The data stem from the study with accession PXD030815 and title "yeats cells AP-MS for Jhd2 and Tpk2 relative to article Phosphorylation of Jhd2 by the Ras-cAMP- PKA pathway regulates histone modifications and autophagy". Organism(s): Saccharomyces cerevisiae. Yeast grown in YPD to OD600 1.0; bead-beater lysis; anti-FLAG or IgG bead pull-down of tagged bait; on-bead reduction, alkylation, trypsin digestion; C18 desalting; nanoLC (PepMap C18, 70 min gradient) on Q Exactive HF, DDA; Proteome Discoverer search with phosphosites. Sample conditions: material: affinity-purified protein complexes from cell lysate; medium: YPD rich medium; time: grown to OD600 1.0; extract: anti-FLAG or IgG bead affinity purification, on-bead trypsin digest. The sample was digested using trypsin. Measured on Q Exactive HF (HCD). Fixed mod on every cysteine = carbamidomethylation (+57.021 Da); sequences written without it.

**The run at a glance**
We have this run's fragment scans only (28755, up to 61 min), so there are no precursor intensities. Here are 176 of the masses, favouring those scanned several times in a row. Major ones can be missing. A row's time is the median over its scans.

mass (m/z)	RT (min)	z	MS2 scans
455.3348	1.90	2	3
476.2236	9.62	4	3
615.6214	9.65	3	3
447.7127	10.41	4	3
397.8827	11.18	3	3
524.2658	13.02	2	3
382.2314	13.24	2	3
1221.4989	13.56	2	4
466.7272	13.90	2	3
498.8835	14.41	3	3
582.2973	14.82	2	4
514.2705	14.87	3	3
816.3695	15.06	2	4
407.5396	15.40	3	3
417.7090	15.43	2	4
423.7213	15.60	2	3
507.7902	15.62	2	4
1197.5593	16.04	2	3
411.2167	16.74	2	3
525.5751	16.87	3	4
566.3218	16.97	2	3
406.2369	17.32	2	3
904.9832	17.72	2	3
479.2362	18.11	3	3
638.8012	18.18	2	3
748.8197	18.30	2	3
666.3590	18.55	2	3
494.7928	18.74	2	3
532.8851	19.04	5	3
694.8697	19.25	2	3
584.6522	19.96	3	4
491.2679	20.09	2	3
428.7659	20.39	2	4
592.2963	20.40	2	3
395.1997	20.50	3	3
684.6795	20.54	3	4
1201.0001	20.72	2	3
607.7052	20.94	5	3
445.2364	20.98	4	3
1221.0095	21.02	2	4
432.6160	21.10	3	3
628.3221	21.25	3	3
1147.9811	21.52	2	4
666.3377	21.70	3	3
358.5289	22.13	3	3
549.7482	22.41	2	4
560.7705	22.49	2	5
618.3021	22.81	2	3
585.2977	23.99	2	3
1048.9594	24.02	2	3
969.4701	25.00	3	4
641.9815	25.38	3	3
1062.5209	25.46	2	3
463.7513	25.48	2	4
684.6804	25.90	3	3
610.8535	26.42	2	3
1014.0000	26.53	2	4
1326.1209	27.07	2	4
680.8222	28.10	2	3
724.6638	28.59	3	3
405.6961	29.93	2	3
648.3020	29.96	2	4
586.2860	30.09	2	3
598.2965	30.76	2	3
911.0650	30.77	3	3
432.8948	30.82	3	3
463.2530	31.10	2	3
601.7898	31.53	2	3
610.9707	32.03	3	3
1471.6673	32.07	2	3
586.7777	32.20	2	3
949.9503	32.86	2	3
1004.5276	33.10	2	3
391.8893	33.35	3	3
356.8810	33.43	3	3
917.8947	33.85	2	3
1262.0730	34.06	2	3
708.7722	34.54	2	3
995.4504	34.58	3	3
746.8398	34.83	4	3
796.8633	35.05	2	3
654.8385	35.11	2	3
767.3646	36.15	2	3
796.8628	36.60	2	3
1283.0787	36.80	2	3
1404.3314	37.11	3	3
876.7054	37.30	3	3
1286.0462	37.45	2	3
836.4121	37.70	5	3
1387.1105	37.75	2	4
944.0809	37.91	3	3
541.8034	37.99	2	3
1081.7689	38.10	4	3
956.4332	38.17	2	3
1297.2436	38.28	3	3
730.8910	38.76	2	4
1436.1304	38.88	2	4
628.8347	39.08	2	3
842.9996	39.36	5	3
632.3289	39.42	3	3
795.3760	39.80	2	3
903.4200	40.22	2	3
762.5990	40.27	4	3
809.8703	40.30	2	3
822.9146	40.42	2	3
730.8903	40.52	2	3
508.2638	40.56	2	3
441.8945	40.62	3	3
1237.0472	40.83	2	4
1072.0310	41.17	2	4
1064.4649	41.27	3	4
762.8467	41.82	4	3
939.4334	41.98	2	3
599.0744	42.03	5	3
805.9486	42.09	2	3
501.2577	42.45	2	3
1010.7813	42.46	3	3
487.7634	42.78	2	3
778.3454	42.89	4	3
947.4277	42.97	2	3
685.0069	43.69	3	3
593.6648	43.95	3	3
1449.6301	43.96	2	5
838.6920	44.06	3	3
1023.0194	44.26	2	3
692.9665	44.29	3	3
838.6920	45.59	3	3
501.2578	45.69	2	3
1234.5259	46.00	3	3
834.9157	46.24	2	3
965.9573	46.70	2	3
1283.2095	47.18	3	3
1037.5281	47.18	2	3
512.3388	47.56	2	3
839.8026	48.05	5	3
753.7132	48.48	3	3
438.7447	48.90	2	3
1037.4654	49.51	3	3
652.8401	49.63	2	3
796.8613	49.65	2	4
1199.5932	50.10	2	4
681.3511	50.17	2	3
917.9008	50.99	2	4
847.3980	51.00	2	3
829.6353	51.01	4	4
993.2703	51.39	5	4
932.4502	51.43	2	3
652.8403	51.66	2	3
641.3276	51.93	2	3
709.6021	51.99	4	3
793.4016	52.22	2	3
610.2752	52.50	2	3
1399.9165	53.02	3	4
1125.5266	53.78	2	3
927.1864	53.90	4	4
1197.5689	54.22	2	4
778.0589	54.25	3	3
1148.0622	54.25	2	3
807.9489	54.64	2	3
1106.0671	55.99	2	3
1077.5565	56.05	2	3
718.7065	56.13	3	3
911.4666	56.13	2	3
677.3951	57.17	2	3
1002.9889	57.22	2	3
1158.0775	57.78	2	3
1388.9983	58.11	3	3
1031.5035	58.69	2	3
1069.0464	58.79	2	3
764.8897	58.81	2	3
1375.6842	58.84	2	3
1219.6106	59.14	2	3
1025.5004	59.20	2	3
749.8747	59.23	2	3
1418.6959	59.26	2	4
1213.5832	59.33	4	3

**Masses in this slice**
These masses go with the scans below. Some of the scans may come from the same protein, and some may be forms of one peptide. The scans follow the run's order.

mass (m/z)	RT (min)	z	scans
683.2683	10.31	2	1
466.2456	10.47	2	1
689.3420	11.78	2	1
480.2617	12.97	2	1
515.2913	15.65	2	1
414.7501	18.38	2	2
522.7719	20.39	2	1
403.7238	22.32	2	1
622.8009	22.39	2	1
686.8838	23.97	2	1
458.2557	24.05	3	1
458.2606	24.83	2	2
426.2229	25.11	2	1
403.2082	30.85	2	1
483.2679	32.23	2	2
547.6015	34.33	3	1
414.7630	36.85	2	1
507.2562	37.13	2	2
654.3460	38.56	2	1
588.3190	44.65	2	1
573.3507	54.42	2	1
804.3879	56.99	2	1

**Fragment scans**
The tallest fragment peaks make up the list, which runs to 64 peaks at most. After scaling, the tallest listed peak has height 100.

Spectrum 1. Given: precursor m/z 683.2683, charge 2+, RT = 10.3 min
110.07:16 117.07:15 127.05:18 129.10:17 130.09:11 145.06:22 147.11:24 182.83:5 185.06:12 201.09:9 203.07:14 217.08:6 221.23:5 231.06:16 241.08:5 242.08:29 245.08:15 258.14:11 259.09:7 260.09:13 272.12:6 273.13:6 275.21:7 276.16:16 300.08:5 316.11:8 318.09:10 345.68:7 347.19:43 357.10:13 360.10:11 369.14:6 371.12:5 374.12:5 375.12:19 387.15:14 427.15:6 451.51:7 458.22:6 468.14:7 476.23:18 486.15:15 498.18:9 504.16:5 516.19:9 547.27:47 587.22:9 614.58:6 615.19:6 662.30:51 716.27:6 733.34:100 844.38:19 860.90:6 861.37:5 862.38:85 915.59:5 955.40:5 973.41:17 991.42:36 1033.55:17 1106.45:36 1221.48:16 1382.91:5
Sequence: GSDDEEADAEAEK [near certain]
Source protein: Elongation factor 1-beta (EFB1, P32471)
Identified fragments:
110.07 16 unassigned
117.07 15 a2
127.05 18 b2-H2O
129.10 17 y1-H2O
130.09 11 y1-NH3
145.06 22 b2
147.11 24 y1
182.83 5 unassigned
185.06 12 internal-SD-H2O
201.09 9 internal-EA
203.07 14 internal-SD
217.08 6 internal-DE-CO
221.23 5 unassigned
231.06 16 internal-DD
241.08 5 internal-EE-H2O
242.08 29 b3-H2O
245.08 15 internal-DE
258.14 11 y2-H2O
259.09 7 internal-EE
260.09 13 b3
272.12 6 internal-AEA
273.13 6 unassigned
275.21 7 unassigned
276.16 16 y2
300.08 5 internal-SDD-H2O
316.11 8 internal-EAD
318.09 10 internal-SDD
345.68 7 unassigned
347.19 43 y3
357.10 13 b4-H2O
360.10 11 internal-DDE
369.14 6 unassigned
371.12 5 unassigned
374.12 5 internal-DEE
375.12 19 b4
387.15 14 internal-EADA
427.15 6 unassigned
451.51 7 unassigned
458.22 6 y4-H2O
468.14 7 unassigned
476.23 18 y4
486.15 15 b5-H2O
498.18 9 unassigned
504.16 5 b5
516.19 9 unassigned
547.27 47 y5
587.22 9 unassigned
614.58 6 unassigned
615.19 6 b6-H2O
662.30 51 y6
716.27 6 unassigned
733.34 100 y7
844.38 19 y8-H2O
860.90 6 unassigned
861.37 5 unassigned
862.38 85 y8
915.59 5 unassigned
955.40 5 unassigned
973.41 17 y9-H2O
991.42 36 y9
1033.55 17 unassigned
1106.45 36 y10
1221.48 16 y11
1382.91 5 unassigned

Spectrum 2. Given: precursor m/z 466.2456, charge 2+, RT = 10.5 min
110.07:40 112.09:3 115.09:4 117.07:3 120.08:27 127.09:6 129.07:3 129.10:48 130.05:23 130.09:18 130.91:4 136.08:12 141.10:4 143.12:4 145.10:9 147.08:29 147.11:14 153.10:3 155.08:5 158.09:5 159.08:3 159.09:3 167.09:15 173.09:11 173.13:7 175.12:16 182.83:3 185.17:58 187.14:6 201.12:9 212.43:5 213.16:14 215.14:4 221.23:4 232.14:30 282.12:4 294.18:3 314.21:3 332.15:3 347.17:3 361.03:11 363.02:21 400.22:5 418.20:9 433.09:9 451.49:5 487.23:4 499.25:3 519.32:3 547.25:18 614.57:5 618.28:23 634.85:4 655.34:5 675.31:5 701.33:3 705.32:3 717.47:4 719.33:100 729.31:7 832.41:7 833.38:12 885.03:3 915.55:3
Sequence: VITAEADGR [near certain]
Source protein: ATP-dependent 6-phosphofructokinase subunit beta (PFK2, P16862)
Identified fragments:
110.07 40 unassigned
112.09 3 Imm-R-NH3
115.09 4 unassigned
117.07 3 unassigned
120.08 27 unassigned
127.09 6 unassigned
129.07 3 unassigned
129.10 48 unassigned
130.05 23 unassigned
130.09 18 unassigned
130.91 4 unassigned
136.08 12 unassigned
141.10 4 unassigned
143.12 4 unassigned
145.10 9 unassigned
147.08 29 unassigned
147.11 14 unassigned
153.10 3 unassigned
155.08 5 unassigned
158.09 5 y1-NH3
159.08 3 unassigned
159.09 3 unassigned
167.09 15 unassigned
173.09 11 unassigned
173.13 7 unassigned
175.12 16 y1
182.83 3 unassigned
185.17 58 a2
187.14 6 unassigned
201.12 9 unassigned
212.43 5 unassigned
213.16 14 b2
215.14 4 unassigned
221.23 4 unassigned
232.14 30 y2
282.12 4 unassigned
294.18 3 unassigned
314.21 3 b3
332.15 3 unassigned
347.17 3 y3
361.03 11 unassigned
363.02 21 unassigned
400.22 5 unassigned
418.20 9 y4
433.09 9 unassigned
451.49 5 unassigned
487.23 4 unassigned
499.25 3 unassigned
519.32 3 unassigned
547.25 18 y5
614.57 5 unassigned
618.28 23 y6
634.85 4 unassigned
655.34 5 unassigned
675.31 5 unassigned
701.33 3 y7-H2O
705.32 3 unassigned
717.47 4 unassigned
719.33 100 y7
729.31 7 unassigned
832.41 7 y8
833.38 12 unassigned
885.03 3 unassigned
915.55 3 unassigned

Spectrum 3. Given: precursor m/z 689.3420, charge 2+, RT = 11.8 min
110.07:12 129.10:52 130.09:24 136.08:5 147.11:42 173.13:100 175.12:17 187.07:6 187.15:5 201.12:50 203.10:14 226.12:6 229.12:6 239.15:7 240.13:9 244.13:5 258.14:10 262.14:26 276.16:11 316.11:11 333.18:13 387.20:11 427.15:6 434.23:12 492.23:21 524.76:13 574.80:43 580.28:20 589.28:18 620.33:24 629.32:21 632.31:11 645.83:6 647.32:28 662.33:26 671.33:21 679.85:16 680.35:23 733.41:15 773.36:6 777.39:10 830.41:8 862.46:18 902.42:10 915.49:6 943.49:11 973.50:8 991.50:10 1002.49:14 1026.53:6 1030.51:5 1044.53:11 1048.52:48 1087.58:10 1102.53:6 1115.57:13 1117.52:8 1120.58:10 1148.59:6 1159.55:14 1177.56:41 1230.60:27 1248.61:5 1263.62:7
Sequence: SLEGEEIKSEEK [near certain]
Source protein: 26S proteasome regulatory subunit RPN1 (RPN1, P38764)
Identified fragments:
110.07 12 unassigned
129.10 52 y1-H2O
130.09 24 y1-NH3
136.08 5 unassigned
147.11 42 y1
173.13 100 a2
175.12 17 unassigned
187.07 6 internal-EG
187.15 5 unassigned
201.12 50 b2
203.10 14 unassigned
226.12 6 unassigned
229.12 6 unassigned
239.15 7 unassigned
240.13 9 unassigned
244.13 5 unassigned
258.14 10 y2-H2O
262.14 26 unassigned
276.16 11 y2
316.11 11 internal-EGE
333.18 13 unassigned
387.20 11 unassigned
427.15 6 unassigned
434.23 12 unassigned
492.23 21 y4
524.76 13 y9++
574.80 43 unassigned
580.28 20 y10-H2O++
589.28 18 y10++
620.33 24 y5
629.32 21 unassigned
632.31 11 unassigned
645.83 6 y11++
647.32 28 unassigned
662.33 26 unassigned
671.33 21 unassigned
679.85 16 unassigned
680.35 23 unassigned
733.41 15 y6
773.36 6 unassigned
777.39 10 unassigned
830.41 8 unassigned
862.46 18 y7
902.42 10 unassigned
915.49 6 unassigned
943.49 11 unassigned
973.50 8 unassigned
991.50 10 y8
1002.49 14 unassigned
1026.53 6 unassigned
1030.51 5 y9-H2O
1044.53 11 unassigned
1048.52 48 y9
1087.58 10 unassigned
1102.53 6 b10
1115.57 13 unassigned
1117.52 8 unassigned
1120.58 10 unassigned
1148.59 6 unassigned
1159.55 14 y10-H2O
1177.56 41 y10
1230.60 27 unassigned
1248.61 5 unassigned
1263.62 7 unassigned

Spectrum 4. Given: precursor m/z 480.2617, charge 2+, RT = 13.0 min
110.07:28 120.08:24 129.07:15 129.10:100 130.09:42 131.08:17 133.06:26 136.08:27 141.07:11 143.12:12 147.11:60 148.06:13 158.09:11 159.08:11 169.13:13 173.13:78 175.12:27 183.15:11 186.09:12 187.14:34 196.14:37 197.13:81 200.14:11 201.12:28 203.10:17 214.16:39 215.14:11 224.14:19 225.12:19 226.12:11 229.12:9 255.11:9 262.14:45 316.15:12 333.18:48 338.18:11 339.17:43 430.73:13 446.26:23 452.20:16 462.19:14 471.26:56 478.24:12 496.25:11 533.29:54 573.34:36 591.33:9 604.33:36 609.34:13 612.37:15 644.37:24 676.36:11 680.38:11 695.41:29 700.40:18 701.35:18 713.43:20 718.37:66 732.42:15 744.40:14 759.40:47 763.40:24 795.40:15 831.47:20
Sequence: QLNASLADK [near certain]
Source protein: Elongation factor 1-beta (EFB1, P32471)
Identified fragments:
110.07 28 unassigned
120.08 24 unassigned
129.07 15 unassigned
129.10 100 y1-H2O
130.09 42 y1-NH3
131.08 17 unassigned
133.06 26 unassigned
136.08 27 unassigned
141.07 11 unassigned
143.12 12 unassigned
147.11 60 y1
148.06 13 unassigned
158.09 11 unassigned
159.08 11 unassigned
169.13 13 unassigned
173.13 78 unassigned
175.12 27 unassigned
183.15 11 unassigned
186.09 12 unassigned
187.14 34 unassigned
196.14 37 unassigned
197.13 81 unassigned
200.14 11 unassigned
201.12 28 unassigned
203.10 17 unassigned
214.16 39 a2
215.14 11 unassigned
224.14 19 b2-H2O
225.12 19 b2-NH3
226.12 11 unassigned
229.12 9 unassigned
255.11 9 unassigned
262.14 45 y2
316.15 12 y3-NH3
333.18 48 y3
338.18 11 b3-H2O
339.17 43 b3-NH3
430.73 13 unassigned
446.26 23 y4
452.20 16 unassigned
462.19 14 unassigned
471.26 56 p-H2O++
478.24 12 unassigned
496.25 11 b5-H2O
533.29 54 y5
573.34 36 unassigned
591.33 9 unassigned
604.33 36 y6
609.34 13 b6-H2O
612.37 15 unassigned
644.37 24 unassigned
676.36 11 unassigned
680.38 11 b7-H2O
695.41 29 unassigned
700.40 18 unassigned
701.35 18 y7-NH3
713.43 20 unassigned
718.37 66 y7
732.42 15 unassigned
744.40 14 unassigned
759.40 47 unassigned
763.40 24 unassigned
795.40 15 b8-H2O
831.47 20 unassigned

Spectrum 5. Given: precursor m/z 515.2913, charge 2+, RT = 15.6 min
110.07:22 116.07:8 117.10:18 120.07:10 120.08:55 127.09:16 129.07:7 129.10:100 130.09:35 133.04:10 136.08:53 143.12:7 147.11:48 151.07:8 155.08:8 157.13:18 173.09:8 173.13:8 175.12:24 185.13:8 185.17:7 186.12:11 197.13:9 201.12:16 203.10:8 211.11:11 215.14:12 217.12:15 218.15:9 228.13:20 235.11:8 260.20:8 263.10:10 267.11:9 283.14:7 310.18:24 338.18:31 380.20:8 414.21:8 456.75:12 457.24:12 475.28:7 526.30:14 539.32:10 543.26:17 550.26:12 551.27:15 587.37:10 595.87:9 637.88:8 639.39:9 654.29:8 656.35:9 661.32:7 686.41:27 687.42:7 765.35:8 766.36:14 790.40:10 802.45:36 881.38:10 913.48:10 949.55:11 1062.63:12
Sequence: VQYLHEIK [near certain]
Source protein: Elongation factor 2 (EFT1, P32324)
Identified fragments:
110.07 22 Imm-H
116.07 8 unassigned
117.10 18 unassigned
120.07 10 unassigned
120.08 55 unassigned
127.09 16 unassigned
129.07 7 unassigned
129.10 100 y1-H2O
130.09 35 y1-NH3
133.04 10 unassigned
136.08 53 Imm-Y
143.12 7 unassigned
147.11 48 y1
151.07 8 unassigned
155.08 8 unassigned
157.13 18 unassigned
173.09 8 unassigned
173.13 8 unassigned
175.12 24 unassigned
185.13 8 unassigned
185.17 7 unassigned
186.12 11 unassigned
197.13 9 unassigned
201.12 16 unassigned
203.10 8 unassigned
211.11 11 b2-NH3
215.14 12 unassigned
217.12 15 unassigned
218.15 9 unassigned
228.13 20 b2
235.11 8 unassigned
260.20 8 y2
263.10 10 unassigned
267.11 9 unassigned
283.14 7 unassigned
310.18 24 unassigned
338.18 31 unassigned
380.20 8 internal-LHE
414.21 8 internal-YLH
456.75 12 y7-H2O++
457.24 12 y7-NH3++
475.28 7 unassigned
526.30 14 y4
539.32 10 unassigned
543.26 17 internal-YLHE
550.26 12 unassigned
551.27 15 unassigned
587.37 10 unassigned
595.87 9 unassigned
637.88 8 unassigned
639.39 9 y5
654.29 8 unassigned
656.35 9 unassigned
661.32 7 unassigned
686.41 27 unassigned
687.42 7 unassigned
765.35 8 unassigned
766.36 14 unassigned
790.40 10 unassigned
802.45 36 y6
881.38 10 unassigned
913.48 10 y7-NH3
949.55 11 unassigned
1062.63 12 unassigned

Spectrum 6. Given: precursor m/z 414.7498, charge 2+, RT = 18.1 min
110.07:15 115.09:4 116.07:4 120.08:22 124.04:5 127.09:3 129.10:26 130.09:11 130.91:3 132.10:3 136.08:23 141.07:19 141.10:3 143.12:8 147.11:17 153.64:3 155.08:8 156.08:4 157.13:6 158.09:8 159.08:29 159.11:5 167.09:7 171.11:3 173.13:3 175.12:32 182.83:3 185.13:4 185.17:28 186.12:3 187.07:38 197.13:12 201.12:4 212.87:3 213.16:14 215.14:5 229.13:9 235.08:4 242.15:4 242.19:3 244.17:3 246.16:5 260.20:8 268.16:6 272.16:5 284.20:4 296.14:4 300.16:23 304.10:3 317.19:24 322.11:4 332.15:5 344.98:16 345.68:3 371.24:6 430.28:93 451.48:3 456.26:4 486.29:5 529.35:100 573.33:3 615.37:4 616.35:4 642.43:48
Sequence: GEIVLAAR [near certain]
Source protein: Elongation factor 2 (EFT1, P32324)
Identified fragments:
110.07 15 unassigned
115.09 4 unassigned
116.07 4 unassigned
120.08 22 unassigned
124.04 5 unassigned
127.09 3 unassigned
129.10 26 unassigned
130.09 11 unassigned
130.91 3 unassigned
132.10 3 unassigned
136.08 23 unassigned
141.07 19 unassigned
141.10 3 unassigned
143.12 8 unassigned
147.11 17 unassigned
153.64 3 unassigned
155.08 8 unassigned
156.08 4 unassigned
157.13 6 internal-LA-CO
158.09 8 y1-NH3
159.08 29 a2
159.11 5 unassigned
167.09 7 unassigned
171.11 3 unassigned
173.13 3 unassigned
175.12 32 y1
182.83 3 unassigned
185.13 4 internal-LA
185.17 28 internal-IV-CO
186.12 3 unassigned
187.07 38 b2
197.13 12 unassigned
201.12 4 unassigned
212.87 3 unassigned
213.16 14 internal-IV
215.14 5 unassigned
229.13 9 y2-NH3
235.08 4 unassigned
242.15 4 unassigned
242.19 3 unassigned
244.17 3 unassigned
246.16 5 y2
260.20 8 unassigned
268.16 6 unassigned
272.16 5 a3
284.20 4 internal-VLA
296.14 4 unassigned
300.16 23 b3
304.10 3 unassigned
317.19 24 y3
322.11 4 unassigned
332.15 5 unassigned
344.98 16 unassigned
345.68 3 unassigned
371.24 6 unassigned
430.28 93 y4
451.48 3 unassigned
456.26 4 unassigned
486.29 5 unassigned
529.35 100 y5
573.33 3 unassigned
615.37 4 unassigned
616.35 4 unassigned
642.43 48 y6

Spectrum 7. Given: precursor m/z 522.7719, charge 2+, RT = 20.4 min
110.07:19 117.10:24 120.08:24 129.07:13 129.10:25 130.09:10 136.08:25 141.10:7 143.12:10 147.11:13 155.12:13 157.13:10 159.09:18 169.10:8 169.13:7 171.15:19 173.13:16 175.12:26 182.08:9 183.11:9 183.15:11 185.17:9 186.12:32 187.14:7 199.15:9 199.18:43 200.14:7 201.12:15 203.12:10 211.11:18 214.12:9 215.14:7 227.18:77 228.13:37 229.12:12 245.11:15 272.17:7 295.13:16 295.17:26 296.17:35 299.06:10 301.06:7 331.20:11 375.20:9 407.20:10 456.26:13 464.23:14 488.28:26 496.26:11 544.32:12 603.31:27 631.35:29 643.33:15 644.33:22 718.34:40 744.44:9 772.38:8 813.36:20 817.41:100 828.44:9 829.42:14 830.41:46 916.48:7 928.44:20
Sequence: VQVDDLAER [near certain]
Source protein: Ran GTPase-activating protein 1 (RNA1, P11745)
Identified fragments:
110.07 19 unassigned
117.10 24 unassigned
120.08 24 unassigned
129.07 13 unassigned
129.10 25 unassigned
130.09 10 unassigned
136.08 25 unassigned
141.10 7 unassigned
143.12 10 unassigned
147.11 13 unassigned
155.12 13 unassigned
157.13 10 unassigned
159.09 18 unassigned
169.10 8 unassigned
169.13 7 unassigned
171.15 19 unassigned
173.13 16 unassigned
175.12 26 y1
182.08 9 unassigned
183.11 9 unassigned
183.15 11 unassigned
185.17 9 unassigned
186.12 32 unassigned
187.14 7 unassigned
199.15 9 unassigned
199.18 43 unassigned
200.14 7 a2
201.12 15 unassigned
203.12 10 unassigned
211.11 18 b2-NH3
214.12 9 unassigned
215.14 7 unassigned
227.18 77 unassigned
228.13 37 b2
229.12 12 unassigned
245.11 15 unassigned
272.17 7 unassigned
295.13 16 unassigned
295.17 26 unassigned
296.17 35 unassigned
299.06 10 unassigned
301.06 7 unassigned
331.20 11 unassigned
375.20 9 y3
407.20 10 unassigned
456.26 13 unassigned
464.23 14 y8-H2O++
488.28 26 y4
496.26 11 unassigned
544.32 12 unassigned
603.31 27 y5
631.35 29 unassigned
643.33 15 unassigned
644.33 22 unassigned
718.34 40 y6
744.44 9 unassigned
772.38 8 unassigned
813.36 20 unassigned
817.41 100 y7
828.44 9 unassigned
829.42 14 unassigned
830.41 46 unassigned
916.48 7 unassigned
928.44 20 y8-NH3

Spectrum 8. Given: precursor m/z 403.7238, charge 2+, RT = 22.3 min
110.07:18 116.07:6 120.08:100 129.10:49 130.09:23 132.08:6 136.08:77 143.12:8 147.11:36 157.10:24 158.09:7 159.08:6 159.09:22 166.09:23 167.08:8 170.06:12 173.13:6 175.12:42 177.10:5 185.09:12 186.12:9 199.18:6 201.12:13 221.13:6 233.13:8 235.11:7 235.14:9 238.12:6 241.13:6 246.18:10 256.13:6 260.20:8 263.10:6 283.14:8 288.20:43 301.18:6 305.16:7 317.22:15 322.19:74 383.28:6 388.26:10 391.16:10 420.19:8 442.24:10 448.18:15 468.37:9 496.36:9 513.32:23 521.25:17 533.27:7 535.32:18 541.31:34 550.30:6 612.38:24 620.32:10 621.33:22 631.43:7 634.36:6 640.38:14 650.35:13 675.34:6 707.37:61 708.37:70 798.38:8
Sequence: VGDFAGIK [near certain]
Source protein: Alcohol dehydrogenase 5 (ADH5, P38113)
Identified fragments:
110.07 18 unassigned
116.07 6 unassigned
120.08 100 Imm-F
129.10 49 a2
130.09 23 y1-NH3
132.08 6 unassigned
136.08 77 unassigned
143.12 8 unassigned
147.11 36 y1
157.10 24 b2
158.09 7 unassigned
159.08 6 unassigned
159.09 22 unassigned
166.09 23 unassigned
167.08 8 unassigned
170.06 12 unassigned
173.13 6 unassigned
175.12 42 unassigned
177.10 5 unassigned
185.09 12 unassigned
186.12 9 unassigned
199.18 6 unassigned
201.12 13 unassigned
221.13 6 unassigned
233.13 8 unassigned
235.11 7 unassigned
235.14 9 unassigned
238.12 6 unassigned
241.13 6 unassigned
246.18 10 unassigned
256.13 6 unassigned
260.20 8 y2
263.10 6 unassigned
283.14 8 unassigned
288.20 43 unassigned
301.18 6 unassigned
305.16 7 unassigned
317.22 15 y3
322.19 74 unassigned
383.28 6 unassigned
388.26 10 y4
391.16 10 internal-GDFA
420.19 8 unassigned
442.24 10 unassigned
448.18 15 unassigned
468.37 9 unassigned
496.36 9 unassigned
513.32 23 unassigned
521.25 17 unassigned
533.27 7 unassigned
535.32 18 y5
541.31 34 unassigned
550.30 6 unassigned
612.38 24 unassigned
620.32 10 unassigned
621.33 22 unassigned
631.43 7 unassigned
634.36 6 unassigned
640.38 14 unassigned
650.35 13 y6
675.34 6 unassigned
707.37 61 y7
708.37 70 unassigned
798.38 8 unassigned

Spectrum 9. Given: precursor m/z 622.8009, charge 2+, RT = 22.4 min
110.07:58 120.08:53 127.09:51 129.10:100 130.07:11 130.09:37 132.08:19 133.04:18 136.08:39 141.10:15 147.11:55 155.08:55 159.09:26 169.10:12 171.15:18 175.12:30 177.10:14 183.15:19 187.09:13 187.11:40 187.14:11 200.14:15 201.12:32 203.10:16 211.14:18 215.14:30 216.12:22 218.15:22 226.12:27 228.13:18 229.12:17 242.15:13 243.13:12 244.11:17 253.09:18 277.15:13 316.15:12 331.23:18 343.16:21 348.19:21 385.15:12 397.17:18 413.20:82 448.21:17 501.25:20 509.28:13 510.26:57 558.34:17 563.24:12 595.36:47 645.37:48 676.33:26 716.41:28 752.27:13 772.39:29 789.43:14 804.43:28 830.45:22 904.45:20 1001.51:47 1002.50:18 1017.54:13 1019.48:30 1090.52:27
Sequence: GPADDANCIAIK [very likely]
Source protein: Elongation factor 2 (EFT1, P32324)
Identified fragments:
110.07 58 unassigned
120.08 53 unassigned
127.09 51 a2
129.10 100 y1-H2O
130.07 11 unassigned
130.09 37 y1-NH3
132.08 19 unassigned
133.04 18 Imm-C(cam)
136.08 39 unassigned
141.10 15 unassigned
147.11 55 y1
155.08 55 b2
159.09 26 unassigned
169.10 12 unassigned
171.15 18 unassigned
175.12 30 unassigned
177.10 14 unassigned
183.15 19 unassigned
187.09 13 unassigned
187.11 40 unassigned
187.14 11 unassigned
200.14 15 unassigned
201.12 32 unassigned
203.10 16 unassigned
211.14 18 unassigned
215.14 30 unassigned
216.12 22 unassigned
218.15 22 unassigned
226.12 27 b3
228.13 18 unassigned
229.12 17 unassigned
242.15 13 unassigned
243.13 12 unassigned
244.11 17 unassigned
253.09 18 unassigned
277.15 13 unassigned
316.15 12 unassigned
331.23 18 y3
343.16 21 unassigned
348.19 21 unassigned
385.15 12 unassigned
397.17 18 unassigned
413.20 82 unassigned
448.21 17 unassigned
501.25 20 unassigned
509.28 13 unassigned
510.26 57 unassigned
558.34 17 unassigned
563.24 12 unassigned
595.36 47 unassigned
645.37 48 unassigned
676.33 26 unassigned
716.41 28 unassigned
752.27 13 unassigned
772.39 29 unassigned
789.43 14 y7
804.43 28 unassigned
830.45 22 unassigned
904.45 20 y8
1001.51 47 unassigned
1002.50 18 unassigned
1017.54 13 unassigned
1019.48 30 y9
1090.52 27 y10

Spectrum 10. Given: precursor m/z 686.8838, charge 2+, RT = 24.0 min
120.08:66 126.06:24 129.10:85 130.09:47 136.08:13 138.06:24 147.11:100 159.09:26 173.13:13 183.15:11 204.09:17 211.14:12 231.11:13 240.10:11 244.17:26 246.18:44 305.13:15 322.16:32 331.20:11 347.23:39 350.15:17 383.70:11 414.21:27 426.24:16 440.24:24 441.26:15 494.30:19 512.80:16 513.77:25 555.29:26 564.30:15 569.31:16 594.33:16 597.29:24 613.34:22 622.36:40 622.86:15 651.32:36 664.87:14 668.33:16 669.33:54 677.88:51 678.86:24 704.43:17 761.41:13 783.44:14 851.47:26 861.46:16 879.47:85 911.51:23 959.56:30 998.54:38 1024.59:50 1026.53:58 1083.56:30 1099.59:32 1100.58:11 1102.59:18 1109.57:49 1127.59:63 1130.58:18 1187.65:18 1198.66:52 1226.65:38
Sequence: EQRPGTPLFTVK [near certain]
Source protein: Elongation factor 2 (EFT1, P32324)
Identified fragments:
120.08 66 Imm-F
126.06 24 unassigned
129.10 85 y1-H2O
130.09 47 y1-NH3
136.08 13 unassigned
138.06 24 unassigned
147.11 100 y1
159.09 26 unassigned
173.13 13 unassigned
183.15 11 internal-PL-CO
204.09 17 unassigned
211.14 12 internal-PL
231.11 13 unassigned
240.10 11 b2-H2O
244.17 26 unassigned
246.18 44 y2
305.13 15 unassigned
322.16 32 unassigned
331.20 11 unassigned
347.23 39 y3
350.15 17 unassigned
383.70 11 b7++
414.21 27 b3
426.24 16 unassigned
440.24 24 unassigned
441.26 15 unassigned
494.30 19 y4
512.80 16 unassigned
513.77 25 b9++
555.29 26 b10-H2O++
564.30 15 b10++
569.31 16 unassigned
594.33 16 unassigned
597.29 24 unassigned
613.34 22 internal-PGTPLF
622.36 40 y11++
622.86 15 unassigned
651.32 36 b6-H2O
664.87 14 unassigned
668.33 16 unassigned
669.33 54 b6
677.88 51 p-H2O++
678.86 24 unassigned
704.43 17 y6
761.41 13 unassigned
783.44 14 unassigned
851.47 26 a8
861.46 16 b8-H2O
879.47 85 b8
911.51 23 unassigned
959.56 30 y9
998.54 38 a9
1024.59 50 unassigned
1026.53 58 b9
1083.56 30 unassigned
1099.59 32 a10
1100.58 11 unassigned
1102.59 18 unassigned
1109.57 49 b10-H2O
1127.59 63 b10
1130.58 18 unassigned
1187.65 18 unassigned
1198.66 52 a11
1226.65 38 b11

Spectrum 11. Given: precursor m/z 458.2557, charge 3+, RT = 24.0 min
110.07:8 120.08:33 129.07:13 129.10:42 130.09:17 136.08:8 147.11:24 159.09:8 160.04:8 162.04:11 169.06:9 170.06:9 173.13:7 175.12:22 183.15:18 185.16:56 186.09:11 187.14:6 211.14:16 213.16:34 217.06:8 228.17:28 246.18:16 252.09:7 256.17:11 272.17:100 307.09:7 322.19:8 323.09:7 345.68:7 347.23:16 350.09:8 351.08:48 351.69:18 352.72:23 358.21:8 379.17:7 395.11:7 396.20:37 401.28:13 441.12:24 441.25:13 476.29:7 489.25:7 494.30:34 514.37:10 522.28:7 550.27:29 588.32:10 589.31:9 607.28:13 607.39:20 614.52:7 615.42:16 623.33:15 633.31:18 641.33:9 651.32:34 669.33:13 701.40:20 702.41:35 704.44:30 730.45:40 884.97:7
The same neutral mass as scan 10, in a different charge state and at about the same time. Shared peaks include that scan's b6, y1, y2, y3, y4 and y6.
Sequence: EQRPGTPLFTVK [near certain]
Source protein: Elongation factor 2 (EFT1, P32324)
Identified fragments:
110.07 8 unassigned
120.08 33 Imm-F
129.07 13 unassigned
129.10 42 y1-H2O
130.09 17 y1-NH3
136.08 8 unassigned
147.11 24 y1
159.09 8 unassigned
160.04 8 unassigned
162.04 11 unassigned
169.06 9 unassigned
170.06 9 unassigned
173.13 7 unassigned
175.12 22 unassigned
183.15 18 unassigned
185.16 56 unassigned
186.09 11 unassigned
187.14 6 unassigned
211.14 16 unassigned
213.16 34 unassigned
217.06 8 unassigned
228.17 28 y2-H2O
246.18 16 y2
252.09 7 unassigned
256.17 11 unassigned
272.17 100 unassigned
307.09 7 unassigned
322.19 8 unassigned
323.09 7 unassigned
345.68 7 unassigned
347.23 16 y3
350.09 8 unassigned
351.08 48 unassigned
351.69 18 unassigned
352.72 23 y6++
358.21 8 internal-PLF
379.17 7 unassigned
395.11 7 unassigned
396.20 37 b3-H2O
401.28 13 unassigned
441.12 24 unassigned
441.25 13 unassigned
476.29 7 y4-H2O
489.25 7 unassigned
494.30 34 y4
514.37 10 unassigned
522.28 7 unassigned
550.27 29 b5-H2O
588.32 10 unassigned
589.31 9 unassigned
607.28 13 unassigned
607.39 20 unassigned
614.52 7 unassigned
615.42 16 unassigned
623.33 15 unassigned
633.31 18 unassigned
641.33 9 a6
651.32 34 b6-H2O
669.33 13 b6
701.40 20 unassigned
702.41 35 unassigned
704.44 30 y6
730.45 40 unassigned
884.97 7 unassigned

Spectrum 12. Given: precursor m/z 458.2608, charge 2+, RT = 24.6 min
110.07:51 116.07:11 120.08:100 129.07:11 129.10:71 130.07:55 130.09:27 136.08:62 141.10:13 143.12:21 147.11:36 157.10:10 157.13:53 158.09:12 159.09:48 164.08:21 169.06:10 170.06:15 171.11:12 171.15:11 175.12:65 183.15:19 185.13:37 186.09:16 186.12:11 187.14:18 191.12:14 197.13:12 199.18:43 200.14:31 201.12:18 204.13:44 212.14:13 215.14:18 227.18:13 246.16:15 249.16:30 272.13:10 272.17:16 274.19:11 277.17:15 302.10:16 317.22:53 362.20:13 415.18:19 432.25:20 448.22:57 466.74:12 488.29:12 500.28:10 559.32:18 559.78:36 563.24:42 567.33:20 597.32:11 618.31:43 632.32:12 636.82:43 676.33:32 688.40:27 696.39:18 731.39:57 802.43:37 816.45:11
Sequence: IALGEDIGK [near certain]
Source protein: 26S proteasome regulatory subunit RPN1 (RPN1, P38764)
Identified fragments:
110.07 51 unassigned
116.07 11 unassigned
120.08 100 unassigned
129.07 11 unassigned
129.10 71 y1-H2O
130.07 55 unassigned
130.09 27 y1-NH3
136.08 62 unassigned
141.10 13 unassigned
143.12 21 unassigned
147.11 36 y1
157.10 10 unassigned
157.13 53 a2
158.09 12 unassigned
159.09 48 unassigned
164.08 21 unassigned
169.06 10 unassigned
170.06 15 unassigned
171.11 12 unassigned
171.15 11 unassigned
175.12 65 unassigned
183.15 19 unassigned
185.13 37 b2
186.09 16 unassigned
186.12 11 y2-H2O
187.14 18 unassigned
191.12 14 unassigned
197.13 12 unassigned
199.18 43 unassigned
200.14 31 unassigned
201.12 18 unassigned
204.13 44 y2
212.14 13 unassigned
215.14 18 unassigned
227.18 13 unassigned
246.16 15 unassigned
249.16 30 unassigned
272.13 10 unassigned
272.17 16 unassigned
274.19 11 unassigned
277.17 15 unassigned
302.10 16 internal-GED
317.22 53 y3
362.20 13 unassigned
415.18 19 internal-LGED
432.25 20 y4
448.22 57 unassigned
466.74 12 unassigned
488.29 12 unassigned
500.28 10 unassigned
559.32 18 unassigned
559.78 36 unassigned
563.24 42 unassigned
567.33 20 unassigned
597.32 11 unassigned
618.31 43 y6
632.32 12 unassigned
636.82 43 unassigned
676.33 32 unassigned
688.40 27 unassigned
696.39 18 unassigned
731.39 57 y7
802.43 37 y8
816.45 11 unassigned

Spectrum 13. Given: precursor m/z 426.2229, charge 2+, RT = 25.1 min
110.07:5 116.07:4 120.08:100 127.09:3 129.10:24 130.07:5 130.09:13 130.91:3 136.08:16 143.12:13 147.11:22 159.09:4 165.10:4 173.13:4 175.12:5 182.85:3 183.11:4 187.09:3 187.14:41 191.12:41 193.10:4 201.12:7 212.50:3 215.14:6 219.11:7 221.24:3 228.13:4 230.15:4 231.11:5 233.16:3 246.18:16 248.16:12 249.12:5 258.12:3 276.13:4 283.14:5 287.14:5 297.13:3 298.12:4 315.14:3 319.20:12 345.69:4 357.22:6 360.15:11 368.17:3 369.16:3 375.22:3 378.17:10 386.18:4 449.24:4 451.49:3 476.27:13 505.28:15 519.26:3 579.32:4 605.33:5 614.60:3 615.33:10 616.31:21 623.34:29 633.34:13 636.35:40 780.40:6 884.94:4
Sequence: AFQWATK [near certain]
Source protein: Elongation factor 2 (EFT1, P32324)
Identified fragments:
110.07 5 unassigned
116.07 4 unassigned
120.08 100 Imm-F
127.09 3 unassigned
129.10 24 y1-H2O
130.07 5 unassigned
130.09 13 y1-NH3
130.91 3 unassigned
136.08 16 unassigned
143.12 13 unassigned
147.11 22 y1
159.09 4 Imm-W
165.10 4 unassigned
173.13 4 unassigned
175.12 5 unassigned
182.85 3 unassigned
183.11 4 unassigned
187.09 3 unassigned
187.14 41 unassigned
191.12 41 a2
193.10 4 unassigned
201.12 7 unassigned
212.50 3 unassigned
215.14 6 unassigned
219.11 7 b2
221.24 3 unassigned
228.13 4 unassigned
230.15 4 y2-H2O
231.11 5 unassigned
233.16 3 unassigned
246.18 16 unassigned
248.16 12 y2
249.12 5 unassigned
258.12 3 internal-WA
276.13 4 internal-FQ
283.14 5 unassigned
287.14 5 unassigned
297.13 3 unassigned
298.12 4 unassigned
315.14 3 unassigned
319.20 12 y3
345.69 4 unassigned
357.22 6 unassigned
360.15 11 unassigned
368.17 3 unassigned
369.16 3 unassigned
375.22 3 unassigned
378.17 10 unassigned
386.18 4 internal-QWA
449.24 4 unassigned
451.49 3 unassigned
476.27 13 unassigned
505.28 15 y4
519.26 3 unassigned
579.32 4 unassigned
605.33 5 unassigned
614.60 3 unassigned
615.33 10 y5-H2O
616.31 21 y5-NH3
623.34 29 unassigned
633.34 13 y5
636.35 40 unassigned
780.40 6 y6
884.94 4 unassigned

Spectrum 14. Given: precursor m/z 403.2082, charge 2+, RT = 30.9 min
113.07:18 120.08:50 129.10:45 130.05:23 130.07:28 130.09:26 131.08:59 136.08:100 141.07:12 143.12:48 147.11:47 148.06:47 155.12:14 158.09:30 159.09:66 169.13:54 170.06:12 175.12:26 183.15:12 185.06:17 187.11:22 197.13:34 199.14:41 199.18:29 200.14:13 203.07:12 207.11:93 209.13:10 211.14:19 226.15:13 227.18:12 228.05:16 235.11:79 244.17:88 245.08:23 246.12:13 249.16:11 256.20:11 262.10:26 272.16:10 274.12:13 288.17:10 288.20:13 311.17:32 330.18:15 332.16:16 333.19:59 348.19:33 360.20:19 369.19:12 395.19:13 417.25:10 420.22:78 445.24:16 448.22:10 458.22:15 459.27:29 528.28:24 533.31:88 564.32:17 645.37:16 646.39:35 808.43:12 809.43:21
Sequence: AYLPVNE [very likely]
Source protein: Elongation factor 2 (EFT1, P32324)
Identified fragments:
113.07 18 unassigned
120.08 50 unassigned
129.10 45 unassigned
130.05 23 y1-H2O
130.07 28 unassigned
130.09 26 unassigned
131.08 59 unassigned
136.08 100 Imm-Y
141.07 12 unassigned
143.12 48 unassigned
147.11 47 unassigned
148.06 47 y1
155.12 14 unassigned
158.09 30 unassigned
159.09 66 unassigned
169.13 54 unassigned
170.06 12 unassigned
175.12 26 unassigned
183.15 12 unassigned
185.06 17 unassigned
187.11 22 unassigned
197.13 34 unassigned
199.14 41 unassigned
199.18 29 unassigned
200.14 13 unassigned
203.07 12 unassigned
207.11 93 a2
209.13 10 unassigned
211.14 19 unassigned
226.15 13 unassigned
227.18 12 unassigned
228.05 16 unassigned
235.11 79 b2
244.17 88 unassigned
245.08 23 y2-NH3
246.12 13 unassigned
249.16 11 unassigned
256.20 11 unassigned
262.10 26 y2
272.16 10 unassigned
274.12 13 unassigned
288.17 10 unassigned
288.20 13 unassigned
311.17 32 internal-PVN
330.18 15 b3-H2O
332.16 16 unassigned
333.19 59 unassigned
348.19 33 b3
360.20 19 unassigned
369.19 12 unassigned
395.19 13 unassigned
417.25 10 a4
420.22 78 unassigned
445.24 16 b4
448.22 10 unassigned
458.22 15 y4
459.27 29 unassigned
528.28 24 unassigned
533.31 88 unassigned
564.32 17 unassigned
645.37 16 unassigned
646.39 35 unassigned
808.43 12 unassigned
809.43 21 unassigned

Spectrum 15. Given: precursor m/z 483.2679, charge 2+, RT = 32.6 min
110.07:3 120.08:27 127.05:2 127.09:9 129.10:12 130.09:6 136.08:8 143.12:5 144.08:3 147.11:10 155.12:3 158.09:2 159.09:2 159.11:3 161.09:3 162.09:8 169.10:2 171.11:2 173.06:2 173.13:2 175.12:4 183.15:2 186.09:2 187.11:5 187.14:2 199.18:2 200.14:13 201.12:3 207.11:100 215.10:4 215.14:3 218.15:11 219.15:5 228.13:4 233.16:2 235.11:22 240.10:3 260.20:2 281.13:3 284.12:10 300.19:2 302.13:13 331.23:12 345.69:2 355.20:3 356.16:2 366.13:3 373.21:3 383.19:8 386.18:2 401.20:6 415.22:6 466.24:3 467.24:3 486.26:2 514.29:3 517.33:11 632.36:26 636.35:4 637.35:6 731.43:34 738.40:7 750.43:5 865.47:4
Sequence: SFVDSVIAK [near certain]
Source protein: Ribosome-associated complex subunit SSZ1 (SSZ1, P38788)
Identified fragments:
110.07 3 unassigned
120.08 27 Imm-F
127.05 2 unassigned
127.09 9 unassigned
129.10 12 y1-H2O
130.09 6 y1-NH3
136.08 8 unassigned
143.12 5 unassigned
144.08 3 unassigned
147.11 10 y1
155.12 3 unassigned
158.09 2 unassigned
159.09 2 unassigned
159.11 3 internal-SV-CO
161.09 3 unassigned
162.09 8 unassigned
169.10 2 internal-SV-H2O
171.11 2 unassigned
173.06 2 unassigned
173.13 2 unassigned
175.12 4 unassigned
183.15 2 unassigned
186.09 2 unassigned
187.11 5 internal-SV
187.14 2 unassigned
199.18 2 unassigned
200.14 13 y2-H2O
201.12 3 y2-NH3
207.11 100 a2
215.10 4 internal-VD
215.14 3 unassigned
218.15 11 y2
219.15 5 unassigned
228.13 4 unassigned
233.16 2 unassigned
235.11 22 b2
240.10 3 unassigned
260.20 2 unassigned
281.13 3 unassigned
284.12 10 internal-VDS-H2O
300.19 2 internal-SVI
302.13 13 internal-VDS
331.23 12 y3
345.69 2 unassigned
355.20 3 unassigned
356.16 2 unassigned
366.13 3 unassigned
373.21 3 unassigned
383.19 8 unassigned
386.18 2 unassigned
401.20 6 internal-VDSV
415.22 6 internal-DSVI
466.24 3 unassigned
467.24 3 unassigned
486.26 2 unassigned
514.29 3 unassigned
517.33 11 y5
632.36 26 y6
636.35 4 unassigned
637.35 6 unassigned
731.43 34 y7
738.40 7 unassigned
750.43 5 unassigned
865.47 4 unassigned

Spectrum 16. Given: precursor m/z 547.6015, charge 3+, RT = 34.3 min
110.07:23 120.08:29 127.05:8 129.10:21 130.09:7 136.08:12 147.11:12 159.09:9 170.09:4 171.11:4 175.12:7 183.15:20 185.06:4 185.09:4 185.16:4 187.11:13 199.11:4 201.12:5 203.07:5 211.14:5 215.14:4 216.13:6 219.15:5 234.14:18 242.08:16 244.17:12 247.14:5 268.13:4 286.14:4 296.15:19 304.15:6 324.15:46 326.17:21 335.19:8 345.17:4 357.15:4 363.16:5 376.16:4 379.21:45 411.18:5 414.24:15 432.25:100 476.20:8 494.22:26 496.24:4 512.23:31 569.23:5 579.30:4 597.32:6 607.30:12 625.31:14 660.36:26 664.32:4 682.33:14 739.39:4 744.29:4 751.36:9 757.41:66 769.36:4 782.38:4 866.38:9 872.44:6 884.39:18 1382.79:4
Sequence: HWSTLGSDPLDPTSK [near certain]
Source protein: Elongation factor 2 (EFT1, P32324)
Identified fragments:
110.07 23 Imm-H
120.08 29 unassigned
127.05 8 unassigned
129.10 21 y1-H2O
130.09 7 y1-NH3
136.08 12 unassigned
147.11 12 y1
159.09 9 unassigned
170.09 4 unassigned
171.11 4 internal-LG
175.12 7 unassigned
183.15 20 internal-PL-CO
185.06 4 internal-SD-H2O
185.09 4 unassigned
185.16 4 unassigned
187.11 13 unassigned
199.11 4 internal-PT
201.12 5 unassigned
203.07 5 internal-SD
211.14 5 internal-PL
215.14 4 internal-TL
216.13 6 y2-H2O
219.15 5 unassigned
234.14 18 y2
242.08 16 unassigned
244.17 12 unassigned
247.14 5 unassigned
268.13 4 internal-PTS-H2O
286.14 4 internal-PTS
296.15 19 a2
304.15 6 b5-H2O++
324.15 46 b2
326.17 21 internal-DPL
335.19 8 y3
345.17 4 unassigned
357.15 4 unassigned
363.16 5 unassigned
376.16 4 unassigned
379.21 45 y7++
411.18 5 b3
414.24 15 y4-H2O
432.25 100 y4
476.20 8 unassigned
494.22 26 b4-H2O
496.24 4 unassigned
512.23 31 b4
569.23 5 unassigned
579.30 4 unassigned
597.32 6 a5
607.30 12 b5-H2O
625.31 14 b5
660.36 26 y6
664.32 4 b6-H2O
682.33 14 b6
739.39 4 y7-H2O
744.29 4 unassigned
751.36 9 b7-H2O
757.41 66 y7
769.36 4 b7
782.38 4 unassigned
866.38 9 b8-H2O
872.44 6 y8
884.39 18 b8
1382.79 4 unassigned

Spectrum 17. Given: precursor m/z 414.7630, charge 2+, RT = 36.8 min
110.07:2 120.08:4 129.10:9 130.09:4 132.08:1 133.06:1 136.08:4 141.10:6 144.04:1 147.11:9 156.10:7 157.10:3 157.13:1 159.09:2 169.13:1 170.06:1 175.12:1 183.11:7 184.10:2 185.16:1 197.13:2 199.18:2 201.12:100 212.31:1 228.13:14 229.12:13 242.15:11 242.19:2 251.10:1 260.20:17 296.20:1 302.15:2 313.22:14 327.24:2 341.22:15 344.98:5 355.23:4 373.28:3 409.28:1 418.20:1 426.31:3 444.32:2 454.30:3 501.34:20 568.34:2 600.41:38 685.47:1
Sequence: DIVGAIIK [near certain]
Source protein: Alcohol dehydrogenase 5 (ADH5, P38113)
Identified fragments:
110.07 2 unassigned
120.08 4 unassigned
129.10 9 y1-H2O
130.09 4 y1-NH3
132.08 1 unassigned
133.06 1 unassigned
136.08 4 unassigned
141.10 6 unassigned
144.04 1 unassigned
147.11 9 y1
156.10 7 unassigned
157.10 3 internal-VG
157.13 1 unassigned
159.09 2 unassigned
169.13 1 unassigned
170.06 1 unassigned
175.12 1 unassigned
183.11 7 unassigned
184.10 2 unassigned
185.16 1 unassigned
197.13 2 unassigned
199.18 2 unassigned
201.12 100 a2
212.31 1 unassigned
228.13 14 internal-VGA
229.12 13 b2
242.15 11 internal-GAI
242.19 2 y2-H2O
251.10 1 unassigned
260.20 17 y2
296.20 1 unassigned
302.15 2 unassigned
313.22 14 unassigned
327.24 2 unassigned
341.22 15 internal-IVGA
344.98 5 unassigned
355.23 4 internal-GAII
373.28 3 y3
409.28 1 unassigned
418.20 1 unassigned
426.31 3 y4-H2O
444.32 2 y4
454.30 3 unassigned
501.34 20 y5
568.34 2 unassigned
600.41 38 y6
685.47 1 unassigned

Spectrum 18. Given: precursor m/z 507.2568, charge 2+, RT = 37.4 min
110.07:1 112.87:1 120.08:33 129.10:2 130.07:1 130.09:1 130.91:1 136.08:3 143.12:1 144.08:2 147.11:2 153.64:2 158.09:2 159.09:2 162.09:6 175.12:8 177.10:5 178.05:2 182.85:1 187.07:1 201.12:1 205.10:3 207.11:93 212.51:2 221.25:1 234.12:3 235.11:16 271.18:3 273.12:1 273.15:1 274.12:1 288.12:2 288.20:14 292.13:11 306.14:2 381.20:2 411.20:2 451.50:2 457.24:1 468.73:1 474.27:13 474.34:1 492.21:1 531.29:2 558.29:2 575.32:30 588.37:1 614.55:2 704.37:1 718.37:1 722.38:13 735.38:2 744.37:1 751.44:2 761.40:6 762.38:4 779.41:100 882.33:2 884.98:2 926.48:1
Sequence: SFGFTGELR [near certain]
Source protein: Elongation factor 2 (EFT1, P32324)
Identified fragments:
110.07 1 unassigned
112.87 1 unassigned
120.08 33 Imm-F
129.10 2 unassigned
130.07 1 unassigned
130.09 1 unassigned
130.91 1 unassigned
136.08 3 unassigned
143.12 1 unassigned
144.08 2 unassigned
147.11 2 unassigned
153.64 2 unassigned
158.09 2 y1-NH3
159.09 2 unassigned
162.09 6 unassigned
175.12 8 y1
177.10 5 internal-FG-CO
178.05 2 unassigned
182.85 1 unassigned
187.07 1 internal-GE
201.12 1 unassigned
205.10 3 internal-FG
207.11 93 a2
212.51 2 unassigned
221.25 1 unassigned
234.12 3 unassigned
235.11 16 b2
271.18 3 y2-NH3
273.12 1 unassigned
273.15 1 unassigned
274.12 1 b3-H2O
288.12 2 internal-TGE
288.20 14 y2
292.13 11 b3
306.14 2 internal-GFT
381.20 2 y7-H2O++
411.20 2 unassigned
451.50 2 unassigned
457.24 1 y4-NH3
468.73 1 unassigned
474.27 13 y4
474.34 1 unassigned
492.21 1 unassigned
531.29 2 unassigned
558.29 2 y5-NH3
575.32 30 y5
588.37 1 unassigned
614.55 2 unassigned
704.37 1 y6-H2O
718.37 1 unassigned
722.38 13 y6
735.38 2 unassigned
744.37 1 unassigned
751.44 2 unassigned
761.40 6 y7-H2O
762.38 4 y7-NH3
779.41 100 y7
882.33 2 unassigned
884.98 2 unassigned
926.48 1 y8

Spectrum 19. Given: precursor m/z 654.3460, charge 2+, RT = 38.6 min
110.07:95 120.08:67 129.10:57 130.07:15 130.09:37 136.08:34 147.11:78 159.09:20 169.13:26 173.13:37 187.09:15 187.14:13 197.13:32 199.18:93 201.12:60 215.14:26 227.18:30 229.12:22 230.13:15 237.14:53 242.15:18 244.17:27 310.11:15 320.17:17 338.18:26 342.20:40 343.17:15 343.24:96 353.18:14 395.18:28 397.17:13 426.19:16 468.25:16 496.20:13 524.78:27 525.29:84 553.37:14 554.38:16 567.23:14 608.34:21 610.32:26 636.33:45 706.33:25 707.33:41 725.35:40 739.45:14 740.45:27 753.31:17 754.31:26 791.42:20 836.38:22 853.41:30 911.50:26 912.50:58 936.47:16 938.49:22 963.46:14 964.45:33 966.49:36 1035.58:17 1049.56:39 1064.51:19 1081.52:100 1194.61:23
Sequence: ILDLQDNTFTK [near certain]
Source protein: Ran GTPase-activating protein 1 (RNA1, P11745)
Identified fragments:
110.07 95 unassigned
120.08 67 Imm-F
129.10 57 y1-H2O
130.07 15 unassigned
130.09 37 y1-NH3
136.08 34 unassigned
147.11 78 y1
159.09 20 unassigned
169.13 26 unassigned
173.13 37 unassigned
187.09 15 unassigned
187.14 13 unassigned
197.13 32 unassigned
199.18 93 a2
201.12 60 unassigned
215.14 26 unassigned
227.18 30 b2
229.12 22 unassigned
230.13 15 unassigned
237.14 53 unassigned
242.15 18 unassigned
244.17 27 unassigned
310.11 15 unassigned
320.17 17 unassigned
338.18 26 unassigned
342.20 40 b3
343.17 15 unassigned
343.24 96 unassigned
353.18 14 unassigned
395.18 28 unassigned
397.17 13 unassigned
426.19 16 unassigned
468.25 16 unassigned
496.20 13 unassigned
524.78 27 unassigned
525.29 84 unassigned
553.37 14 unassigned
554.38 16 unassigned
567.23 14 unassigned
608.34 21 unassigned
610.32 26 y5
636.33 45 unassigned
706.33 25 unassigned
707.33 41 y6-H2O
725.35 40 y6
739.45 14 unassigned
740.45 27 unassigned
753.31 17 unassigned
754.31 26 unassigned
791.42 20 unassigned
836.38 22 y7-NH3
853.41 30 y7
911.50 26 unassigned
912.50 58 unassigned
936.47 16 unassigned
938.49 22 unassigned
963.46 14 unassigned
964.45 33 unassigned
966.49 36 y8
1035.58 17 unassigned
1049.56 39 unassigned
1064.51 19 unassigned
1081.52 100 y9
1194.61 23 y10

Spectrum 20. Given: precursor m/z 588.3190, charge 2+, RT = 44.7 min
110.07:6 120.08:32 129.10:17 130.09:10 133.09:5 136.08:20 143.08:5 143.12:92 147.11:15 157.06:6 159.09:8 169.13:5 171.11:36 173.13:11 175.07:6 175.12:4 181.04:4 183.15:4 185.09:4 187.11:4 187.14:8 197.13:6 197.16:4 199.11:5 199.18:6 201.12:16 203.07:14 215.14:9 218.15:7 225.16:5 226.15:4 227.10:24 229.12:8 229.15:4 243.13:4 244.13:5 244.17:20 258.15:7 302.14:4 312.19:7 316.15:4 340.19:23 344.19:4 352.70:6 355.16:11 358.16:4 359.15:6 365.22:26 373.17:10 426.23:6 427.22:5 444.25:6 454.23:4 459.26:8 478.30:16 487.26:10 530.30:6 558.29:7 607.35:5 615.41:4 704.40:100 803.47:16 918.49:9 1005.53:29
Sequence: GLSDVPEIFAK [near certain]
Source protein: Alcohol dehydrogenase 5 (ADH5, P38113)
Identified fragments:
110.07 6 unassigned
120.08 32 Imm-F
129.10 17 y1-H2O
130.09 10 y1-NH3
133.09 5 unassigned
136.08 20 unassigned
143.08 5 unassigned
143.12 92 a2
147.11 15 y1
157.06 6 unassigned
159.09 8 unassigned
169.13 5 internal-VP-CO
171.11 36 b2
173.13 11 unassigned
175.07 6 internal-SD-CO
175.12 4 unassigned
181.04 4 unassigned
183.15 4 unassigned
185.09 4 unassigned
187.11 4 unassigned
187.14 8 unassigned
197.13 6 internal-VP
197.16 4 unassigned
199.11 5 internal-PE-CO
199.18 6 unassigned
201.12 16 y2-NH3
203.07 14 internal-SD
215.14 9 internal-EI-CO
218.15 7 y2
225.16 5 unassigned
226.15 4 unassigned
227.10 24 internal-PE
229.12 8 unassigned
229.15 4 unassigned
243.13 4 internal-EI
244.13 5 unassigned
244.17 20 unassigned
258.15 7 b3
302.14 4 internal-SDV
312.19 7 unassigned
316.15 4 internal-LSD
340.19 23 internal-PEI
344.19 4 unassigned
352.70 6 y6++
355.16 11 b4-H2O
358.16 4 unassigned
359.15 6 unassigned
365.22 26 y3
373.17 10 b4
426.23 6 unassigned
427.22 5 unassigned
444.25 6 unassigned
454.23 4 b5-H2O
459.26 8 unassigned
478.30 16 y4
487.26 10 internal-PEIF
530.30 6 unassigned
558.29 7 internal-PEIFA
607.35 5 y5
615.41 4 unassigned
704.40 100 y6
803.47 16 y7
918.49 9 y8
1005.53 29 y9

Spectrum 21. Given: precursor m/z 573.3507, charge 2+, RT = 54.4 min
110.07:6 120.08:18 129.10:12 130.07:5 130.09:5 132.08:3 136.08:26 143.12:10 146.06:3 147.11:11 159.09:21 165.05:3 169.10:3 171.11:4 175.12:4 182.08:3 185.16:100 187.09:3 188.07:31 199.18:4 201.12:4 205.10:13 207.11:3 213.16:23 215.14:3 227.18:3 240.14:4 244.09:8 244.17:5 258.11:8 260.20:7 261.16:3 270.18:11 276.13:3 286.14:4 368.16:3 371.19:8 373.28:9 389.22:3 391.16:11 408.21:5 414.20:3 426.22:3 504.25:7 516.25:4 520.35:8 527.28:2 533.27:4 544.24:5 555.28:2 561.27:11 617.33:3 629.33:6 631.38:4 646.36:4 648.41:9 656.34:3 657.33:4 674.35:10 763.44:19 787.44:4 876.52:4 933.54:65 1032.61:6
Sequence: LVGIDQFLLK [near certain]
Source protein: Elongation factor 2 (EFT1, P32324)
Identified fragments:
110.07 6 unassigned
120.08 18 Imm-F
129.10 12 y1-H2O
130.07 5 unassigned
130.09 5 y1-NH3
132.08 3 unassigned
136.08 26 unassigned
143.12 10 internal-GI-CO
146.06 3 unassigned
147.11 11 y1
159.09 21 unassigned
165.05 3 unassigned
169.10 3 unassigned
171.11 4 internal-GI
175.12 4 unassigned
182.08 3 unassigned
185.16 100 a2
187.09 3 unassigned
188.07 31 unassigned
199.18 4 internal-LL-CO
201.12 4 unassigned
205.10 13 unassigned
207.11 3 unassigned
213.16 23 b2
215.14 3 unassigned
227.18 3 internal-LL
240.14 4 unassigned
244.09 8 internal-DQ
244.17 5 unassigned
258.11 8 unassigned
260.20 7 y2
261.16 3 internal-FL
270.18 11 b3
276.13 3 internal-QF
286.14 4 internal-GID
368.16 3 unassigned
371.19 8 unassigned
373.28 9 y3
389.22 3 internal-QFL
391.16 11 internal-DQF
408.21 5 unassigned
414.20 3 internal-GIDQ
426.22 3 unassigned
504.25 7 internal-IDQF
516.25 4 unassigned
520.35 8 y4
527.28 2 unassigned
533.27 4 unassigned
544.24 5 unassigned
555.28 2 unassigned
561.27 11 unassigned
617.33 3 unassigned
629.33 6 unassigned
631.38 4 y5-NH3
646.36 4 unassigned
648.41 9 y5
656.34 3 unassigned
657.33 4 unassigned
674.35 10 unassigned
763.44 19 y6
787.44 4 unassigned
876.52 4 y7
933.54 65 y8
1032.61 6 y9

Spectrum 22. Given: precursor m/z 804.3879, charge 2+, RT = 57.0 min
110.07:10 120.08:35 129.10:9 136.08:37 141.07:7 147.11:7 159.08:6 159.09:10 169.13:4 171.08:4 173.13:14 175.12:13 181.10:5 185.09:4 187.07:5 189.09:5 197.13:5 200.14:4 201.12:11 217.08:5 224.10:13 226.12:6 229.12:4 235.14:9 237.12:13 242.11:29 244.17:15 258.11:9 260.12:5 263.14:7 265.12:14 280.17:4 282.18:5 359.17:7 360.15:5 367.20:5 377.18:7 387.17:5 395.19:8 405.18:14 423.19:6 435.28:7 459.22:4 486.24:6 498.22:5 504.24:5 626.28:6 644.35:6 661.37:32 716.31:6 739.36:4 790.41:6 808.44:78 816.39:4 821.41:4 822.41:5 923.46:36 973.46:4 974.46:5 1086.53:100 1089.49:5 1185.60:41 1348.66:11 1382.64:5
Sequence: unassigned

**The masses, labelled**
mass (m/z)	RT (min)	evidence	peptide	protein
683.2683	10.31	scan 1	GSDDEEADAEAEK	EFB1
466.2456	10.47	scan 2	VITAEADGR	PFK2
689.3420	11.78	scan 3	SLEGEEIKSEEK	RPN1
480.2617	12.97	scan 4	QLNASLADK	EFB1
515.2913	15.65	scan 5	VQYLHEIK	EFT1
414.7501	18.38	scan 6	GEIVLAAR	EFT1
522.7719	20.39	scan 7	VQVDDLAER	RNA1
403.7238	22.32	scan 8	VGDFAGIK	ADH5
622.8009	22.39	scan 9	GPADDANCIAIK	EFT1
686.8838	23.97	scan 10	EQRPGTPLFTVK	EFT1
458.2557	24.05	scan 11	EQRPGTPLFTVK	EFT1
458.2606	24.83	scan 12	IALGEDIGK	RPN1
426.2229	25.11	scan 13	AFQWATK	EFT1
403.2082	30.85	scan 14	AYLPVNE	EFT1
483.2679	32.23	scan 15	SFVDSVIAK	SSZ1
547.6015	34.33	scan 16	HWSTLGSDPLDPTSK	EFT1
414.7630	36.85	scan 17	DIVGAIIK	ADH5
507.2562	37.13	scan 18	SFGFTGELR	EFT1
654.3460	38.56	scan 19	ILDLQDNTFTK	RNA1
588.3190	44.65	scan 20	GLSDVPEIFAK	ADH5
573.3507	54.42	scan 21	LVGIDQFLLK	EFT1
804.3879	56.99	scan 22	unlabelled	-

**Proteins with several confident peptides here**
- Scans 1 and 4: 2 peptides of Elongation factor 1-beta (EFB1, P32471). These scans cover residues 14-22 and 85-97 of its 206 residues.
- Scans 3 and 12: 2 peptides of 26S proteasome regulatory subunit RPN1 (RPN1, P38764). These scans cover residues 695-706 and 746-754 of its 993 residues.
- Scans 5, 6, 9, 10, 11, 13, 14, 16, 18 and 21: 9 peptides of Elongation factor 2 (EFT1, P32324). These scans cover residues 359-370, 456-465, 653-660, 666-672, 758-785, 800-814 and 816-823 of its 842 residues.
- Scans 7 and 19: 2 peptides of Ran GTPase-activating protein 1 (RNA1, P11745). These scans cover residues 235-245 and 392-400 of its 407 residues.
- Scans 8, 17 and 20: 3 peptides of Alcohol dehydrogenase 5 (ADH5, P38113). These scans cover residues 88-95, 230-237 and 325-335 of its 351 residues.